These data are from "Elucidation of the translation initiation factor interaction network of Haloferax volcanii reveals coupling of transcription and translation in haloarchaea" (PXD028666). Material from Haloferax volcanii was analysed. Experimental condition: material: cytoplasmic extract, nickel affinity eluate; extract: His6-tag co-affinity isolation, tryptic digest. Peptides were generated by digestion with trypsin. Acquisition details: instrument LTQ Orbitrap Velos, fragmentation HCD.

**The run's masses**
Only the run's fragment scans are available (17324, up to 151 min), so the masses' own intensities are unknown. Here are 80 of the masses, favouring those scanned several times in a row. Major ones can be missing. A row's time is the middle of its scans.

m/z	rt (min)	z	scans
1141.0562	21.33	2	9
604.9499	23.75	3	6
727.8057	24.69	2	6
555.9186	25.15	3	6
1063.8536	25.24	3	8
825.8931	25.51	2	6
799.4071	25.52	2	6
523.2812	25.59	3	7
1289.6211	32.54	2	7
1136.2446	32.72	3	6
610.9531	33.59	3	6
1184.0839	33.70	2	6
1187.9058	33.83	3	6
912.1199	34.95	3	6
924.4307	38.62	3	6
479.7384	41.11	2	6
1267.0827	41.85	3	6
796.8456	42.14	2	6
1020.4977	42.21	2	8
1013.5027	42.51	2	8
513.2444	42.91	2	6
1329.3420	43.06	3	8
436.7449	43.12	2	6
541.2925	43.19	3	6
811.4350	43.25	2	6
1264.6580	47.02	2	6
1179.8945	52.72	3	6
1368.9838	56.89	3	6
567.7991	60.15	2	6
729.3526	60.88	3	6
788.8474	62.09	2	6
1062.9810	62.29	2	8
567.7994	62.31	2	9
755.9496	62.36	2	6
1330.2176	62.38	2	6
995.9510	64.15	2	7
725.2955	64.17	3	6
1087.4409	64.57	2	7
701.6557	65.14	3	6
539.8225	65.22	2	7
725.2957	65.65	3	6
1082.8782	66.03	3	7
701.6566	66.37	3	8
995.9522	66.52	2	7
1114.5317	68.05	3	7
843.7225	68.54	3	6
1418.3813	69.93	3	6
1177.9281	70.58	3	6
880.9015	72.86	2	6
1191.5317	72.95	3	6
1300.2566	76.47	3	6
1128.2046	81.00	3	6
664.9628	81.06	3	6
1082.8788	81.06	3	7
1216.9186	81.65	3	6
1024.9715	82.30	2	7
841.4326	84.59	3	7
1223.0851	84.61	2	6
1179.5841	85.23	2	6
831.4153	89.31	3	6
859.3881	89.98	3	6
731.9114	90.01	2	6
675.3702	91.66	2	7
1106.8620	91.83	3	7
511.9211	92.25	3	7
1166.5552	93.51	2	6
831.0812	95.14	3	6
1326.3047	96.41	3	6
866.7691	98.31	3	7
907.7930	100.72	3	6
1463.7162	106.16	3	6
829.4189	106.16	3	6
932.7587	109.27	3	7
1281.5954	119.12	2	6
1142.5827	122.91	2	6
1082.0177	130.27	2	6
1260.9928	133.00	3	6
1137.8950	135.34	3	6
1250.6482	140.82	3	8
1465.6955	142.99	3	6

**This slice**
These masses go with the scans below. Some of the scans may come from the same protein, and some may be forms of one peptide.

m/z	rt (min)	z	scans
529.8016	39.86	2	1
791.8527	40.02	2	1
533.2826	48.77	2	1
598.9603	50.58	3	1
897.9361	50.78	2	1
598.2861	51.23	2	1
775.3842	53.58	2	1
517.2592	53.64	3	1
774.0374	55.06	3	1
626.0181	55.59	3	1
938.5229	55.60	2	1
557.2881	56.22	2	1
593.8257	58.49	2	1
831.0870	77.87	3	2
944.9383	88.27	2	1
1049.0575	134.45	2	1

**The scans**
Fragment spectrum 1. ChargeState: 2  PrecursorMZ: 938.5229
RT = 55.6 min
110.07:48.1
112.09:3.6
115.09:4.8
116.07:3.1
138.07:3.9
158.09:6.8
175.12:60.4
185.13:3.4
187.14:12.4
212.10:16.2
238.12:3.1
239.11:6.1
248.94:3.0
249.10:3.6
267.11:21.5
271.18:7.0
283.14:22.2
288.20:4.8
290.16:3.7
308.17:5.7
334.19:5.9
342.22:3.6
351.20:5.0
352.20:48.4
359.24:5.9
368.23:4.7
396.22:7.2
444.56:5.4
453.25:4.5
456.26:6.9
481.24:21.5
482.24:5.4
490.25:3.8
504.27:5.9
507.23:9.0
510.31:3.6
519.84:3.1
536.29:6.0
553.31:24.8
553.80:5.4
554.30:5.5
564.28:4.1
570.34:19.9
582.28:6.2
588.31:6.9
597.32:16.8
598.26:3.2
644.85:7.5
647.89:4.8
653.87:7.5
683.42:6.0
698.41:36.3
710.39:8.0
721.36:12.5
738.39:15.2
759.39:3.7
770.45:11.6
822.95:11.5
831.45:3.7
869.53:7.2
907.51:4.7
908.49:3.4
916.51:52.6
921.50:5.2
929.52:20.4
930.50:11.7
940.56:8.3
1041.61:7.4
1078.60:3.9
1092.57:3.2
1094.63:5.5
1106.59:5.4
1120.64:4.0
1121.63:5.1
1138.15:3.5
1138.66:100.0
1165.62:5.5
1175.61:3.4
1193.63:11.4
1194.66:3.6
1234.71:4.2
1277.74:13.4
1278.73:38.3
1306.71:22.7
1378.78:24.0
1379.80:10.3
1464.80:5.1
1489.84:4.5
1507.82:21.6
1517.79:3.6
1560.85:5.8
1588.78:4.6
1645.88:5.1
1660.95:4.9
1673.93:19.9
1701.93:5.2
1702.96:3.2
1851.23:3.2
Peak annotations: H immonium = 110.07; R-NH3 immonium = 112.09; y1-NH3 = 158.09; y1 = 175.12; internal-AL = 185.13; a2 = 187.14; internal-PN = 212.10; internal-HE-CO = 239.11; internal-HE-H2O = 249.10; internal-HE = 267.11; y2-NH3 = 271.18; internal-PNA = 283.14; y2 = 288.20; b3-H2O = 334.19; y3-NH3 = 342.22; b3 = 352.20; y3 = 359.24; internal-LPNA = 396.22; y4-NH3 = 456.26; b4 = 481.24; b9++ = 504.27; y5-NH3 = 553.31; b10++ = 553.80; b10++ iso1 = 554.30; b5-H2O = 564.28; y5 = 570.34; b5 = 582.28; b11-H2O++ = 588.31; b11++ = 597.32; b12-H2O++ = 644.85; y12++ = 647.89; b12++ = 653.87; y6 = 683.42; y13++ = 698.41; a6 = 710.39; b6-NH3 = 721.36; b6 = 738.39; b14++ = 759.39; y7 = 770.45; y15-NH3++ = 822.95; y15++ = 831.45; y8 = 869.53; prec-H2O++ = 929.52; y9 = 940.56; y10 = 1041.61; a10 = 1078.60; b10 = 1106.59; y11-H2O = 1120.64; y11-NH3 = 1121.63; y11 = 1138.66; b11-H2O = 1175.61; b11 = 1193.63; y12-NH3 = 1277.74; a12 = 1278.73; b12 = 1306.71; y13-NH3 = 1378.78; y14-NH3 = 1507.82; b14 = 1517.79; a16 = 1673.93; b16 = 1701.93
Proposed sequence: TLHETRPTAVSLPNALR
Posterior probability: 99%
Source protein: Ribose 1,5-bisphosphate isomerase (HVO_0966, D4GV73)

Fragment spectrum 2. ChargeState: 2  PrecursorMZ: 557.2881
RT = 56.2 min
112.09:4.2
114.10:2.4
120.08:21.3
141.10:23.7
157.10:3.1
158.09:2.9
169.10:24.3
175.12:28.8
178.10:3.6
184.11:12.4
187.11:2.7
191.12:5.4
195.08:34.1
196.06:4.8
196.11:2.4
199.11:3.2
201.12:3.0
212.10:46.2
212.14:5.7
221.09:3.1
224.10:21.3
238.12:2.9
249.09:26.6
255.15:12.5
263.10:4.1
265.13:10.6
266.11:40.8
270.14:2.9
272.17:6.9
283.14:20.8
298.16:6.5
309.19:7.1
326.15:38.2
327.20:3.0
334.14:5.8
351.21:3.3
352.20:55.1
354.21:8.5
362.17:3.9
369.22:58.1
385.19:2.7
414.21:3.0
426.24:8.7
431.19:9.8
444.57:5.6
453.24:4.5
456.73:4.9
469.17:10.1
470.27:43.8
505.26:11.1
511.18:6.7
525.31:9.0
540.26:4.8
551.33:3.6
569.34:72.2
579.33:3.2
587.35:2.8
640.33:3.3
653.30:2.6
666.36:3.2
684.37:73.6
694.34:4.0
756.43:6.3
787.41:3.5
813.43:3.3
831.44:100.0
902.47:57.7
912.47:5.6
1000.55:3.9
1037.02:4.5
Peak annotations: R-NH3 immonium = 112.09; F immonium = 120.08; internal-PA-CO = 141.10; y1-NH3 = 158.09; internal-PA = 169.10; y1 = 175.12; a2 = 184.11; b2-NH3 = 195.08; internal-TP = 199.11; internal-VT = 201.12; b2 = 212.10; a3 = 255.15; internal-FD = 263.10; b3-H2O = 265.13; b3-NH3 = 266.11; y2 = 272.17; b3 = 283.14; internal-AFD = 334.14; y3-H2O = 351.21; y3-NH3 = 352.20; internal-FDV = 362.17; y3 = 369.22; internal-PAFD = 431.19; y4-NH3 = 453.24; y4 = 470.27; y5-H2O = 551.33; y5 = 569.34; y6-H2O = 666.36; y6 = 684.37; y7-H2O = 813.43; y7 = 831.44; y8 = 902.47
Proposed sequence: NPAFDVTPPR
Posterior probability: 99%
Source protein: Ribose 1,5-bisphosphate isomerase (HVO_0966, D4GV73)

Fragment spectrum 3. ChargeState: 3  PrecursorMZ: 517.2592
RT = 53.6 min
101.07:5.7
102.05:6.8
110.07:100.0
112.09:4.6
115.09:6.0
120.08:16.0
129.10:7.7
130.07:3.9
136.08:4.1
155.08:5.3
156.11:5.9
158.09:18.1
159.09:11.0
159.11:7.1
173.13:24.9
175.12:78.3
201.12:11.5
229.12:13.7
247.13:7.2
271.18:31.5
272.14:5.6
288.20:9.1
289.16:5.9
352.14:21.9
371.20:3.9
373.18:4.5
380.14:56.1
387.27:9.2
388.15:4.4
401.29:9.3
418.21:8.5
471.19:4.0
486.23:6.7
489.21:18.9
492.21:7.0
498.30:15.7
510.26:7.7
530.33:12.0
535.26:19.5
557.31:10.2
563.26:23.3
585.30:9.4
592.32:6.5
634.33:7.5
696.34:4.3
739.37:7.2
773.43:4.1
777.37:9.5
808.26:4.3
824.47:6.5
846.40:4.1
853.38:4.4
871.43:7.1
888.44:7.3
Peak annotations: E immonium = 102.05; R-NH3 immonium = 112.09; Y immonium = 136.08; y1-NH3 = 158.09; y1 = 175.12; y2-NH3 = 271.18; b2 = 272.14; y2 = 288.20; y3 = 401.29; b4 = 492.21; y4 = 530.33; a5 = 535.26; b5 = 563.26; b7 = 777.37; y7-NH3 = 871.43; y7 = 888.44
Proposed sequence: DRGYAVDNEELIR
Posterior probability: 99%
Source protein: Helix-turn-helix domain-containing protein (FQA18_09180, A0A558GAX7)

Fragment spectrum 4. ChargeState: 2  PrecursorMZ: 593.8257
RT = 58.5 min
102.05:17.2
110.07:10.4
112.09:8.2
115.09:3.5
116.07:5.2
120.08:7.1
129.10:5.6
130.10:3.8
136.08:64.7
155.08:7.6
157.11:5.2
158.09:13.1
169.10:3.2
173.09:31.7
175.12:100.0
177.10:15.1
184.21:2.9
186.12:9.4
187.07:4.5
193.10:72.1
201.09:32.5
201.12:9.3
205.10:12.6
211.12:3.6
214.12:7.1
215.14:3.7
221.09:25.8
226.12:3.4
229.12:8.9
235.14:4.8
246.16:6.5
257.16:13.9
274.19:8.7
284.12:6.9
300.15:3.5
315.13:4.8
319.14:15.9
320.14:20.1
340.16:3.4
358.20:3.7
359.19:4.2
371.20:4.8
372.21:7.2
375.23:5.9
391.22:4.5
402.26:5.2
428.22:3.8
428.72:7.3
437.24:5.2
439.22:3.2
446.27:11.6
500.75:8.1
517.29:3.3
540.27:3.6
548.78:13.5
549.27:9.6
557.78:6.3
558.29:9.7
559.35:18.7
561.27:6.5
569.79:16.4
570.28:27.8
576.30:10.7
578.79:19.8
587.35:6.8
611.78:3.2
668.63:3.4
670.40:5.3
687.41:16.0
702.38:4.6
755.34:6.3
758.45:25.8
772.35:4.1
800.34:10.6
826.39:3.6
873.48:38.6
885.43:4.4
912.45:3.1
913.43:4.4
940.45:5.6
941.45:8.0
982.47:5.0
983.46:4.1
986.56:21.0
Peak annotations: E immonium = 102.05; R-NH3 immonium = 112.09; y1-H2O = 157.11; y1-NH3 = 158.09; a2 = 173.09; y1 = 175.12; b2 = 201.09; y2-NH3 = 257.16; y2 = 274.19; internal-LDA = 300.15; internal-DAQ = 315.13; y3-NH3 = 358.20; y3 = 375.23; y4 = 446.27; y5 = 559.35; y6 = 687.41; y7 = 758.45; y8 = 873.48; y9 = 986.56
Proposed sequence: AELDAQLATVR
Posterior probability: 99%
Source protein: Helix-turn-helix domain-containing protein (FQA18_09180, A0A558GAX7)

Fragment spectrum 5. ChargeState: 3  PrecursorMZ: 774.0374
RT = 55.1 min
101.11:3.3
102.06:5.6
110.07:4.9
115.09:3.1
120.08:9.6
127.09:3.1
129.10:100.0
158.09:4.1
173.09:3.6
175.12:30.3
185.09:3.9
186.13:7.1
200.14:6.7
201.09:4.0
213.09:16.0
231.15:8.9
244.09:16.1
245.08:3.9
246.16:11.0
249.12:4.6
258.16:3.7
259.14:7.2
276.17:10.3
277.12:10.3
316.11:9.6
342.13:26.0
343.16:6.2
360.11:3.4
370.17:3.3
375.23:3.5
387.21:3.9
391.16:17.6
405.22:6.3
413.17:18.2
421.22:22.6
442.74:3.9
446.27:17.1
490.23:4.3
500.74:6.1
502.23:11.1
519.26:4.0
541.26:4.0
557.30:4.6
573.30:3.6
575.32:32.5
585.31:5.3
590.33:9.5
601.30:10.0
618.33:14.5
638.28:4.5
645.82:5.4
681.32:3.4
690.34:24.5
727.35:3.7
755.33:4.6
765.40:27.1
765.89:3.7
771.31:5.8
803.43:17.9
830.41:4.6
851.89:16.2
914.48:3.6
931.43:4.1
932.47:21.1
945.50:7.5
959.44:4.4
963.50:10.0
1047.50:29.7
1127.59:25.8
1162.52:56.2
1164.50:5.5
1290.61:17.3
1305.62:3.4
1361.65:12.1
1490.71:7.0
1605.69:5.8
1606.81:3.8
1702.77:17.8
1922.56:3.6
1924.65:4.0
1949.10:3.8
Peak annotations: a1 = 101.11; E immonium = 102.06; F immonium = 120.08; y1-NH3 = 158.09; internal-EA-CO = 173.09; y1 = 175.12; internal-PD-CO = 185.09; internal-AK = 200.14; internal-EA = 201.09; internal-PD = 213.09; internal-EN = 244.09; internal-DE = 245.08; internal-FE-CO = 249.12; b2-H2O = 258.16; b2-NH3 = 259.14; b2 = 276.17; internal-FE = 277.12; internal-DEA = 316.11; internal-PDE = 342.13; internal-DDE = 360.11; y3 = 375.23; b3-H2O = 387.21; internal-FEN = 391.16; b3 = 405.22; internal-PDEA = 413.17; y4 = 446.27; internal-FENV = 490.23; b4-NH3 = 502.23; b4 = 519.26; internal-PDEAK = 541.26; y5-H2O = 557.30; y5 = 575.32; a5 = 590.33; b5-NH3 = 601.30; b5 = 618.33; y11++ = 645.82; y12++ = 681.32; y6 = 690.34; y7 = 803.43; b7 = 830.41; y15++ = 851.89; y8 = 932.47; b8 = 959.44; y9 = 1047.50; y10 = 1162.52; y11 = 1290.61; y12 = 1361.65; y13 = 1490.71; y15 = 1702.77
Proposed sequence: KFENVPDEAKDDELDEAVTR
Posterior probability: 99%
Source protein: A-type ATP synthase subunit F (atpF, Q48331)

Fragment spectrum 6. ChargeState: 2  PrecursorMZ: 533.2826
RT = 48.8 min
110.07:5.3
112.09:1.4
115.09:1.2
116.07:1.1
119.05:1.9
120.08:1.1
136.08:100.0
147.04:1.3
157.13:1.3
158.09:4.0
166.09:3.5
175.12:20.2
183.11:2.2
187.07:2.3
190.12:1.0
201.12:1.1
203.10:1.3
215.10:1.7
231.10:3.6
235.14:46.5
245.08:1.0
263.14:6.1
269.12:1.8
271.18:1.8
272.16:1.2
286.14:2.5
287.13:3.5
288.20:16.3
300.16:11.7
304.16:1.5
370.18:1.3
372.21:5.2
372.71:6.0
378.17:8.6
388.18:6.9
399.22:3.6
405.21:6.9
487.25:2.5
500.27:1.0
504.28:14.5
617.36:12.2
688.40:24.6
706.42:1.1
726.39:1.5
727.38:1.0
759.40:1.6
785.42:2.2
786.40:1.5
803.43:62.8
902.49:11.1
Peak annotations: R-NH3 immonium = 112.09; Y immonium = 136.08; y1-NH3 = 158.09; y1 = 175.12; internal-VT-H2O = 183.11; internal-DA = 187.07; internal-VT = 201.12; internal-TE-CO = 203.10; internal-VD = 215.10; internal-TE = 231.10; a2 = 235.14; b2 = 263.14; internal-VDA = 286.14; y2-NH3 = 287.13; internal-DAI = 300.16; y2 = 304.16; b3 = 378.17; y3-NH3 = 388.18; internal-VDAI = 399.22; y3 = 405.21; y4-NH3 = 487.25; y4 = 504.28; y5 = 617.36; y6 = 688.40; y7-H2O = 785.42; y7-NH3 = 786.40; y7 = 803.43; y8 = 902.49
Proposed sequence: YVDAIVTER
Posterior probability: 99%
Source protein: Ribose 1,5-bisphosphate isomerase (HVO_0966, D4GV73)

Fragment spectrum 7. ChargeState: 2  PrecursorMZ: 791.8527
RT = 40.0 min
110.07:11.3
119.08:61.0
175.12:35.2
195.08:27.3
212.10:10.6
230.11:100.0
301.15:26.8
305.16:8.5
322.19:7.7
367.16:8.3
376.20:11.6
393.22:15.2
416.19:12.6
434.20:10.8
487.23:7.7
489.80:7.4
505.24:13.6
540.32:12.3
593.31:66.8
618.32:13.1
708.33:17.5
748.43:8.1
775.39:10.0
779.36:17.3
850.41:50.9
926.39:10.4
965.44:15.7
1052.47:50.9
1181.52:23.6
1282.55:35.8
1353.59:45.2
Peak annotations: y1 = 175.12; b2-H2O = 212.10; b2 = 230.11; b3 = 301.15; y2-NH3 = 305.16; y2 = 322.19; y3-NH3 = 376.20; y3 = 393.22; y4-NH3 = 505.24; y5 = 593.31; y6 = 708.33; y7 = 779.36; y8 = 850.41; y10 = 1052.47; y11 = 1181.52; y12 = 1282.55; y13 = 1353.59
Proposed sequence: TQATESDAADAEAFR
Posterior probability: 99%
Source protein: Ribose 1,5-bisphosphate isomerase (HVO_0966, D4GV73)

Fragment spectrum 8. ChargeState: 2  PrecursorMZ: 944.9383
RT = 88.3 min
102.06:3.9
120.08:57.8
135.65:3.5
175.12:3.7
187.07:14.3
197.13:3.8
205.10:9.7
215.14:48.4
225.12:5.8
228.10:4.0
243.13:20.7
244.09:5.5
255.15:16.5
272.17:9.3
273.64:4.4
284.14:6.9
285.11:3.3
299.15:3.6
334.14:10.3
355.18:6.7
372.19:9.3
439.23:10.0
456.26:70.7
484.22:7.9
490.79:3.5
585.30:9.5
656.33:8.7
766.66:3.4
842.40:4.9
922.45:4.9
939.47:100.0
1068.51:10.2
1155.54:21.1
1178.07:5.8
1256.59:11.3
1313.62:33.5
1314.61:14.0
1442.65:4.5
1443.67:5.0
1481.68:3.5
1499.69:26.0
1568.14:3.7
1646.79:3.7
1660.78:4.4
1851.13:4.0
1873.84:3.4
Peak annotations: a1 = 102.06; F immonium = 120.08; y1 = 175.12; internal-GE = 187.07; internal-FG = 205.10; a2 = 215.14; b2-H2O = 225.12; b2 = 243.13; internal-GEG = 244.09; y2-NH3 = 255.15; y2 = 272.17; internal-PW = 284.14; internal-FGE = 334.14; internal-PWA = 355.18; b3-H2O = 372.19; y4-NH3 = 439.23; y4 = 456.26; internal-EPWA = 484.22; y5 = 585.30; y6 = 656.33; y7 = 842.40; y8-NH3 = 922.45; y8 = 939.47; y9 = 1068.51; y10 = 1155.54; y11 = 1256.59; y12 = 1313.62; y13 = 1442.65; y14-H2O = 1481.68; y14 = 1499.69
Proposed sequence: ELFGEGTSEPWAEPSPR
Posterior probability: 99%
Source protein: Ribose 1,5-bisphosphate isomerase (HVO_0966, D4GV73)

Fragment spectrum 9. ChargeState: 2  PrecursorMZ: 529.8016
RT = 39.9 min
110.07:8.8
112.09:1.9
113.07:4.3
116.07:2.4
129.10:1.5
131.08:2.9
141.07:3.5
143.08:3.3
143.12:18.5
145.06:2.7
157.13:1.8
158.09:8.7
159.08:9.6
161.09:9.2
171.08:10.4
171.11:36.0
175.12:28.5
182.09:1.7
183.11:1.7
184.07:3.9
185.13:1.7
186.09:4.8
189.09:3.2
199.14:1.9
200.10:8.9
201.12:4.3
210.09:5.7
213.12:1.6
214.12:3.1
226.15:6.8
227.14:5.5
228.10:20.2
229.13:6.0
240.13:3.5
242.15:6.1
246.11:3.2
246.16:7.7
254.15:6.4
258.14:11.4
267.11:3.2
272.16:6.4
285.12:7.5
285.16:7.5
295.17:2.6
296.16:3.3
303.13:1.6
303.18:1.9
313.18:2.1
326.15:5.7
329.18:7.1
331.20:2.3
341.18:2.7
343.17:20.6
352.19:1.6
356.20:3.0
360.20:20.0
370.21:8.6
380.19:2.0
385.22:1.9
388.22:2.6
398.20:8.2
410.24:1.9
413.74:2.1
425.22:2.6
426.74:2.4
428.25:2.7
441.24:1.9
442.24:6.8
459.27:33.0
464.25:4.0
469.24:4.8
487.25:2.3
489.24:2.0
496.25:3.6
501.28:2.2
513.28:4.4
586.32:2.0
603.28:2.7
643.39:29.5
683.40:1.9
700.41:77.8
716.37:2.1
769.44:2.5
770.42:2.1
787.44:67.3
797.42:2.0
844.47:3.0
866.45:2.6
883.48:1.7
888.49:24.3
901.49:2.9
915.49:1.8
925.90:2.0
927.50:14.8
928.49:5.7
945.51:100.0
Peak annotations: R-NH3 immonium = 112.09; internal-GT-CO = 131.08; internal-GT-H2O = 141.07; a2 = 143.12; internal-SG = 145.06; internal-LA-CO = 157.13; y1-NH3 = 158.09; internal-GT = 159.08; internal-TS-CO = 161.09; internal-TS-H2O = 171.08; b2 = 171.11; y1 = 175.12; internal-LA = 185.13; internal-NA = 186.09; internal-TS = 189.09; internal-VN = 214.12; internal-GTS-H2O = 228.10; y2-NH3 = 229.13; internal-SGL-H2O = 240.13; internal-GLA = 242.15; internal-GTS = 246.11; y2 = 246.16; b3-H2O = 254.15; internal-SGL = 258.14; b3 = 272.16; internal-AVN = 285.16; internal-GTSG = 303.13; internal-SGLA = 329.18; b4-H2O = 341.18; y3-NH3 = 343.17; internal-AVNA = 356.20; y3 = 360.20; y8-H2O++ = 385.22; b5-H2O = 398.20; y4-NH3 = 442.24; y4 = 459.27; y10-H2O++ = 464.25; y5-NH3 = 513.28; y6 = 643.39; y7 = 700.41; y8-H2O = 769.44; y8-NH3 = 770.42; y8 = 787.44; y9 = 888.49; y10-H2O = 927.50; y10-NH3 = 928.49; y10 = 945.51
Proposed sequence: IGTSGLAVNAR
Posterior probability: 99%
Source protein: Ribose 1,5-bisphosphate isomerase (HVO_0966, D4GV73)

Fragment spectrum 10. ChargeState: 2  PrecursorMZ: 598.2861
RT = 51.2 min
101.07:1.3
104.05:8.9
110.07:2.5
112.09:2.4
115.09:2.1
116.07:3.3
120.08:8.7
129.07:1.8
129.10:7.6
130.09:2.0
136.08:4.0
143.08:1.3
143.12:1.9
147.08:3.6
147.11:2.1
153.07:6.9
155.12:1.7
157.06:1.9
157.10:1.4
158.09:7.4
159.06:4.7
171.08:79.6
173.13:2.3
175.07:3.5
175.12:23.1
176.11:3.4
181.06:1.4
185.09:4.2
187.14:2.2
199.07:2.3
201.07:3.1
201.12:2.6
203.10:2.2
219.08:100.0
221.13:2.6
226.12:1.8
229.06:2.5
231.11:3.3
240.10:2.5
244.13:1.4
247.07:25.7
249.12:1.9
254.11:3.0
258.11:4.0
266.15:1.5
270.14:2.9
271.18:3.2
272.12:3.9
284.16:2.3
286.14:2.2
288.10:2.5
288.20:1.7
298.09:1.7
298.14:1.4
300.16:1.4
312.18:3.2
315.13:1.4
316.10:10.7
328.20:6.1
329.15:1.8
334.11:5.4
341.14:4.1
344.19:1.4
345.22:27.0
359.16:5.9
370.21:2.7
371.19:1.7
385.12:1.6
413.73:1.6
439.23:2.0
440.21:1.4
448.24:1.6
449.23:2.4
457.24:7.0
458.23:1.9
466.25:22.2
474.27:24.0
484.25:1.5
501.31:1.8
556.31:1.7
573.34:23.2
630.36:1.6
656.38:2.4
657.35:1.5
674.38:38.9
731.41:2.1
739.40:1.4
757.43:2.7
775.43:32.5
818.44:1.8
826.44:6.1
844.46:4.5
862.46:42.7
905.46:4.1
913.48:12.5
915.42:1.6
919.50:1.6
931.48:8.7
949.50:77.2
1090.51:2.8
Peak annotations: M immonium = 104.05; R-NH3 immonium = 112.09; internal-SS-CO = 147.08; internal-SS-H2O = 157.06; y1-NH3 = 158.09; internal-TV-CO = 173.13; internal-SS = 175.07; y1 = 175.12; internal-TT-H2O = 185.09; internal-TV = 201.12; internal-TT = 203.10; a2 = 219.08; b2-H2O = 229.06; b2 = 247.07; y2-NH3 = 271.18; internal-VEG = 286.14; y2 = 288.20; internal-EGL = 300.16; b3-H2O = 316.10; y3-NH3 = 328.20; b3 = 334.11; y3 = 345.22; y4-NH3 = 457.24; y4 = 474.27; y5-NH3 = 556.31; y5 = 573.34; y6-H2O = 656.38; y6 = 674.38; y7 = 775.43; y8-H2O = 844.46; y8 = 862.46; y9-H2O = 931.48; y9 = 949.50
Proposed sequence: DMSSTTVEGLR
Posterior probability: 99%
Source protein: Ribose 1,5-bisphosphate isomerase (HVO_0966, D4GV73)

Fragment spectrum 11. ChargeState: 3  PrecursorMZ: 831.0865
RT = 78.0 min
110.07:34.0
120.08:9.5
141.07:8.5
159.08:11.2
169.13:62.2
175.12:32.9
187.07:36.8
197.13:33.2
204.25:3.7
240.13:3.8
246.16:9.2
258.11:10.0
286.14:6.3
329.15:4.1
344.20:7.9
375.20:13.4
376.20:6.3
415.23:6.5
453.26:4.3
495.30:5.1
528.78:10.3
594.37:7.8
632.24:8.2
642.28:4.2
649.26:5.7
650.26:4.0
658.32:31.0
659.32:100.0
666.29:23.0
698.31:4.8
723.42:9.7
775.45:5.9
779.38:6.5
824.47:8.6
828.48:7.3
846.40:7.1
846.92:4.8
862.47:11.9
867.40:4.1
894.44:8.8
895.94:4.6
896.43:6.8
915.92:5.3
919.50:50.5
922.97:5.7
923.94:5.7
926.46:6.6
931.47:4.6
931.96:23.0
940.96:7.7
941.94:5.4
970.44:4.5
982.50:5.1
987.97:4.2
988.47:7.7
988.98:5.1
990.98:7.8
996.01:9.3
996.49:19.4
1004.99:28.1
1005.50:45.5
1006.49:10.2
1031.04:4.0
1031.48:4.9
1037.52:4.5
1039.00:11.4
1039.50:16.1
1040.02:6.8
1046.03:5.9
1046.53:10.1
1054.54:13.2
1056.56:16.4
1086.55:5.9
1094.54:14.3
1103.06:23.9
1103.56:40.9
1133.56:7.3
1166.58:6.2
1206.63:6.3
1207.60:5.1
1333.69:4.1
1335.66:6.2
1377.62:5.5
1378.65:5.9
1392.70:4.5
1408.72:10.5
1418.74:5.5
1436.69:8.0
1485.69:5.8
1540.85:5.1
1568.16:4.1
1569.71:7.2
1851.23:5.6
Peak annotations: -
Proposed sequence: no confident match

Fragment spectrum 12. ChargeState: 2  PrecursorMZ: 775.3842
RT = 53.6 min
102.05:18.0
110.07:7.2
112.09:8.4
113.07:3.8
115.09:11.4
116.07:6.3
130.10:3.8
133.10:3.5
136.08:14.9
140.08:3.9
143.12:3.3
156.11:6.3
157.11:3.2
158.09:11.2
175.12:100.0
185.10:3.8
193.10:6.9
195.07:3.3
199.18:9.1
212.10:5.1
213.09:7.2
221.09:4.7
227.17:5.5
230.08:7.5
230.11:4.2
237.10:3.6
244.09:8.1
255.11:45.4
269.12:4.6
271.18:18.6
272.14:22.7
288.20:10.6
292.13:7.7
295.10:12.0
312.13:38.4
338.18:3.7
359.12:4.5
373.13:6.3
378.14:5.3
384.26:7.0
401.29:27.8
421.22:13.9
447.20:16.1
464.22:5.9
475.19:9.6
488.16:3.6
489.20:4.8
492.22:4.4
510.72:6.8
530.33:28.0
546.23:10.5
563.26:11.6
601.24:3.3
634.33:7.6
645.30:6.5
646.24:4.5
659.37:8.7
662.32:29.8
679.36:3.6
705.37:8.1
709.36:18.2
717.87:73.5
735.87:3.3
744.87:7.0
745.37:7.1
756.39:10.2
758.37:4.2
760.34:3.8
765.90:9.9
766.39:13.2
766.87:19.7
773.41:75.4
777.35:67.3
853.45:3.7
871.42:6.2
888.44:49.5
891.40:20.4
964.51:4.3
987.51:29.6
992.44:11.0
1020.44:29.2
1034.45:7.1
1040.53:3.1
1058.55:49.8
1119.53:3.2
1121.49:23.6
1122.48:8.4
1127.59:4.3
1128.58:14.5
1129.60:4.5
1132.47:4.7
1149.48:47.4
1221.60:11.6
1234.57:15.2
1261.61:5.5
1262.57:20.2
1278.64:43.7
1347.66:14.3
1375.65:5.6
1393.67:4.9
The same neutral mass as scan 3, in a different charge state and at about the same time. Shared peaks include that scan's b4, b5, b7, y1, y2, y3, y4 and y7.
Peak annotations: E immonium = 102.05; R-NH3 immonium = 112.09; Y immonium = 136.08; y1-H2O = 157.11; y1-NH3 = 158.09; y1 = 175.12; internal-GY-CO = 193.10; internal-LI-CO = 199.18; internal-GY = 221.09; internal-LI = 227.17; internal-DN = 230.08; internal-NE = 244.09; b2-NH3 = 255.11; y2-NH3 = 271.18; b2 = 272.14; y2 = 288.20; internal-GYA = 292.13; b3-NH3 = 312.13; internal-DNE = 359.12; internal-NEE = 373.13; y3-NH3 = 384.26; y3 = 401.29; a4 = 464.22; b4-NH3 = 475.19; internal-DNEE = 488.16; b4 = 492.22; b9++ = 510.72; y4 = 530.33; b5-NH3 = 546.23; b5 = 563.26; a6 = 634.33; b6-NH3 = 645.30; y5 = 659.37; b6 = 662.32; y12-NH3++ = 709.36; y12++ = 717.87; y6-NH3 = 756.39; prec-NH3++ = 766.87; y6 = 773.41; b7 = 777.35; y7-NH3 = 871.42; y7 = 888.44; b8 = 891.40; y8 = 987.51; a9 = 992.44; b9 = 1020.44; y9 = 1058.55; a10 = 1121.49; b10 = 1149.48; y10 = 1221.60; a11 = 1234.57; y11-NH3 = 1261.61; b11 = 1262.57; y11 = 1278.64; a12 = 1347.66; b12 = 1375.65
Proposed sequence: DRGYAVDNEELIR
Posterior probability: 99%
Source protein: Helix-turn-helix domain-containing protein (FQA18_09180, A0A558GAX7)

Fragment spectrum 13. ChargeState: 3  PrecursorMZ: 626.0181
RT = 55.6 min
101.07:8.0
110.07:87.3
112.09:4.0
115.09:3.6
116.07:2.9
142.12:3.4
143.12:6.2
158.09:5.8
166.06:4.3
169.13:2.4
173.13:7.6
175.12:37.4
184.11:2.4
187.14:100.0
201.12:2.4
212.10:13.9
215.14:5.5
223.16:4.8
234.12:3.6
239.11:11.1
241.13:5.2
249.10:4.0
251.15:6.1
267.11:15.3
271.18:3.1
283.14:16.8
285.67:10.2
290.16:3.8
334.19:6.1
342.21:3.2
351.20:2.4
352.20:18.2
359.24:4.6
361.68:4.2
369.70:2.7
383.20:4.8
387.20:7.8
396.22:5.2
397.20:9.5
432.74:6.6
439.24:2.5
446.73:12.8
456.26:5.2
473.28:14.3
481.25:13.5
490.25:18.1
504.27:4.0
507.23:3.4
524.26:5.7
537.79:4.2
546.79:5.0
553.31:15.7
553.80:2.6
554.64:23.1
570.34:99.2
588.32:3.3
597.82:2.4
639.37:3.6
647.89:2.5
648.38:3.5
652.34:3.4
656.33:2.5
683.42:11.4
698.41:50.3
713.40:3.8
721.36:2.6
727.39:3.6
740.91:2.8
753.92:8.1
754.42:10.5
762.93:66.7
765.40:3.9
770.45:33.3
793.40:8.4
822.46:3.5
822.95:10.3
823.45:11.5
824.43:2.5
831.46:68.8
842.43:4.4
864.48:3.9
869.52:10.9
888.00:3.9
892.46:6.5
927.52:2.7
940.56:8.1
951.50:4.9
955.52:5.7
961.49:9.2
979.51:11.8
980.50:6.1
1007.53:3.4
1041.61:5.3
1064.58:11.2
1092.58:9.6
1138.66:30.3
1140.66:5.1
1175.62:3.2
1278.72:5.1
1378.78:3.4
The same neutral mass as scan 1, at another charge and at about the same time. Shared peaks include scan 1's y7, y8, y9, y10, y11, y12++, y13++ and y15++.
Peak annotations: H immonium = 110.07; R-NH3 immonium = 112.09; y1-NH3 = 158.09; internal-SL-CO = 173.13; y1 = 175.12; internal-PN-CO = 184.11; a2 = 187.14; internal-SL = 201.12; internal-PN = 212.10; b2 = 215.14; internal-LH-CO = 223.16; internal-HE-CO = 239.11; internal-HE-H2O = 249.10; internal-LH = 251.15; internal-HE = 267.11; y2-NH3 = 271.18; internal-PNA = 283.14; y5++ = 285.67; b3-H2O = 334.19; y6++ = 342.21; b3 = 352.20; y3 = 359.24; b6++ = 369.70; internal-ETR = 387.20; internal-LPNA = 396.22; y4-NH3 = 456.26; y4 = 473.28; b4 = 481.25; b9++ = 504.27; internal-HETR = 524.26; y5-NH3 = 553.31; b10++ = 553.80; y15+++ = 554.64; y5 = 570.34; b11-H2O++ = 588.32; y12-NH3++ = 639.37; y12++ = 647.89; y6 = 683.42; y13++ = 698.41; b6-NH3 = 721.36; y14-H2O++ = 753.92; y14-NH3++ = 754.42; y14++ = 762.93; y7 = 770.45; y15-H2O++ = 822.46; y15-NH3++ = 822.95; y15-NH3++ iso1 = 823.45; y15++ = 831.46; y8 = 869.52; y16++ = 888.00; y9 = 940.56; b9 = 1007.53; y10 = 1041.61; y11 = 1138.66; b11-H2O = 1175.62; y13-NH3 = 1378.78
Proposed sequence: TLHETRPTAVSLPNALR
Posterior probability: 99%
Source protein: Ribose 1,5-bisphosphate isomerase (HVO_0966, D4GV73)

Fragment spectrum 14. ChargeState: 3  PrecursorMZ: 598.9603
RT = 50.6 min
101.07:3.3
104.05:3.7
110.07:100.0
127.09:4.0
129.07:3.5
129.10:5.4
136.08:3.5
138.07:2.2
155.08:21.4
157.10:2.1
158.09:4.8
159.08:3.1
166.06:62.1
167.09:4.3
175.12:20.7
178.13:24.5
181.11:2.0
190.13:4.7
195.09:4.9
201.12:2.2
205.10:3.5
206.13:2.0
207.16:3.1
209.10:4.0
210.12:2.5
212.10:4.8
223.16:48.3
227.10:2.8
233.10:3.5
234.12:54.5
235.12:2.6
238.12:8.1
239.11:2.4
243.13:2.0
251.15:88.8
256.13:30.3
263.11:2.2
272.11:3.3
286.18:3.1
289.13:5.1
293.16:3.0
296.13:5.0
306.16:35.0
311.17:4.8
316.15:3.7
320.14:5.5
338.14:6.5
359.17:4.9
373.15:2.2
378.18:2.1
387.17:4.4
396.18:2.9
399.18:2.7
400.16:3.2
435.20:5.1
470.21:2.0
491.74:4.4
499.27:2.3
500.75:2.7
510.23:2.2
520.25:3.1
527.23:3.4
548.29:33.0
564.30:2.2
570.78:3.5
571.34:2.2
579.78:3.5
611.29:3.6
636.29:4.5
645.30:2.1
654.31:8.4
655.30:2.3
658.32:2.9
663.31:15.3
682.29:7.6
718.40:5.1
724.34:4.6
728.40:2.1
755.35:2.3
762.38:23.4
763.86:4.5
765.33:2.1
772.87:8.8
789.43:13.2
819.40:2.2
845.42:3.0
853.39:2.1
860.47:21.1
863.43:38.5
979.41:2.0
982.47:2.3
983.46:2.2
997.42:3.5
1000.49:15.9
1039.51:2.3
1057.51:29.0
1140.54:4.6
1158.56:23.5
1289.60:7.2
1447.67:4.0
Peak annotations: M immonium = 104.05; H immonium = 110.07; internal-PG-CO = 127.09; internal-PG = 155.08; y1-NH3 = 158.09; internal-GT = 159.08; internal-GH-CO = 167.09; y1 = 175.12; internal-GH = 195.09; internal-TV = 201.12; internal-TM-CO = 205.10; a2 = 223.16; internal-TM = 233.10; internal-HP = 235.12; internal-PGT-H2O = 238.12; internal-HT = 239.11; internal-IE = 243.13; b2 = 251.15; internal-PGT = 256.13; y2-NH3 = 289.13; internal-TGH = 296.13; y2 = 306.16; internal-TVD = 316.15; internal-PGTM = 387.17; y3 = 435.20; y8-H2O++ = 491.74; y8++ = 500.75; y9-H2O++ = 520.25; y4 = 548.29; y10-H2O++ = 570.78; y10++ = 579.78; y11-H2O++ = 636.29; y11++ = 645.30; y5 = 663.31; y13++ = 724.34; y6 = 762.38; y14-H2O++ = 763.86; y14++ = 772.87; y7-H2O = 845.42; y7 = 863.43; y8-H2O = 982.47; y8-NH3 = 983.46; y8 = 1000.49; y9 = 1057.51; y10-H2O = 1140.54; y10 = 1158.56; y11 = 1289.60; y13 = 1447.67
Proposed sequence: LHPGTMTGHTVDIEMR
Posterior probability: 99%
Source protein: Ribose 1,5-bisphosphate isomerase (HVO_0966, D4GV73)

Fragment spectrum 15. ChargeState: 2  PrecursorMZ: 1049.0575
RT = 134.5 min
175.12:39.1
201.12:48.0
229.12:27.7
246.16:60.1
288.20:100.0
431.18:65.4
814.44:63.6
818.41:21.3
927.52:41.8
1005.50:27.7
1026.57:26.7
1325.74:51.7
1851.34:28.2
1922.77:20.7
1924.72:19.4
Peak annotations: y1 = 175.12; a2 = 201.12; b2 = 229.12; y2 = 246.16; b4 = 431.18; y8 = 814.44; y9 = 927.52; y13 = 1325.74
Proposed sequence: DISDLDIGELVLPGTVVDAR
Posterior probability: 90%
Source protein: Cyclase family protein (JK351_19625, A0A8T5CKC7)

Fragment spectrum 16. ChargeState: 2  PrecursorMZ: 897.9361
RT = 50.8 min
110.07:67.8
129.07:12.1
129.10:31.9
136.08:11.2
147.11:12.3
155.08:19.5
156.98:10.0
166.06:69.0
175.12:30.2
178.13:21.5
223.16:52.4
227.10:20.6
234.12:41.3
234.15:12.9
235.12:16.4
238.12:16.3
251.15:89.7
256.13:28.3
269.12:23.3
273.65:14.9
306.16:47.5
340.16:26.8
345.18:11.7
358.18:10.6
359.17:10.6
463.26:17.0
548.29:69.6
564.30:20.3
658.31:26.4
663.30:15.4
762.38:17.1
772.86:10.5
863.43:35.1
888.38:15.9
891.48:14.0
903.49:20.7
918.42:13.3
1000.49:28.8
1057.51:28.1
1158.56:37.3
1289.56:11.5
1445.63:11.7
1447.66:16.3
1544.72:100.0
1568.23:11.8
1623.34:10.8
Same neutral mass as scan 14, at another charge and at about the same time. Shared peaks include that scan's y4, y6, y7, y8, y9, y10, y13 and y14++.
Peak annotations: H immonium = 110.07; internal-PG = 155.08; y1 = 175.12; a2 = 223.16; internal-HP = 235.12; internal-PGT-H2O = 238.12; b2 = 251.15; internal-PGT = 256.13; y2 = 306.16; y4 = 548.29; y6 = 762.38; y14++ = 772.86; y7 = 863.43; y8 = 1000.49; y9 = 1057.51; y10 = 1158.56; y13 = 1447.66; y14 = 1544.72
Proposed sequence: LHPGTMTGHTVDIEMR
Posterior probability: 99%
Source protein: Ribose 1,5-bisphosphate isomerase (HVO_0966, D4GV73)

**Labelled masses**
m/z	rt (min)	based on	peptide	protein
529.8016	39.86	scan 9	IGTSGLAVNAR	HVO_0966
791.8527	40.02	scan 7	TQATESDAADAEAFR	HVO_0966
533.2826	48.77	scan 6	YVDAIVTER	HVO_0966
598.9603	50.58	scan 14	LHPGTMTGHTVDIEMR	HVO_0966
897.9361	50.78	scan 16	LHPGTMTGHTVDIEMR	HVO_0966
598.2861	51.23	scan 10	DMSSTTVEGLR	HVO_0966
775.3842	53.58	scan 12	DRGYAVDNEELIR	Helix-turn-helix domain-containing protein (A0A558GAX7)
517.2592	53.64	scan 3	DRGYAVDNEELIR	Helix-turn-helix domain-containing protein (A0A558GAX7)
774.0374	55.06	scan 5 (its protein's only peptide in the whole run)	KFENVPDEAKDDELDEAVTR	atpF (rests on one peptide)
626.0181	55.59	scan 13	TLHETRPTAVSLPNALR	HVO_0966
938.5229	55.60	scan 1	TLHETRPTAVSLPNALR	HVO_0966
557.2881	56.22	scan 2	NPAFDVTPPR	HVO_0966
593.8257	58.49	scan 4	AELDAQLATVR	Helix-turn-helix domain-containing protein (A0A558GAX7)
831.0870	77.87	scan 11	unassigned	-
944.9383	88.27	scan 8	ELFGEGTSEPWAEPSPR	HVO_0966
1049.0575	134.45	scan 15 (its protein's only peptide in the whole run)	DISDLDIGELVLPGTVVDAR	Cyclase family protein (A0A8T5CKC7) (rests on one peptide)

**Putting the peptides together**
- Scans 1, 2, 6, 7, 8, 9, 10, 13, 14 and 16: 8 peptides of Ribose 1,5-bisphosphate isomerase (HVO_0966, D4GV73). These scans cover residues 37-51, 60-76, 81-91, 211-221, 236-251, 272-290 and 304-320 of its 323 residues.
- Scans 3, 4 and 12: 2 peptides of Helix-turn-helix domain-containing protein (FQA18_09180, A0A558GAX7). These scans cover residues 175-198 of its 253 residues.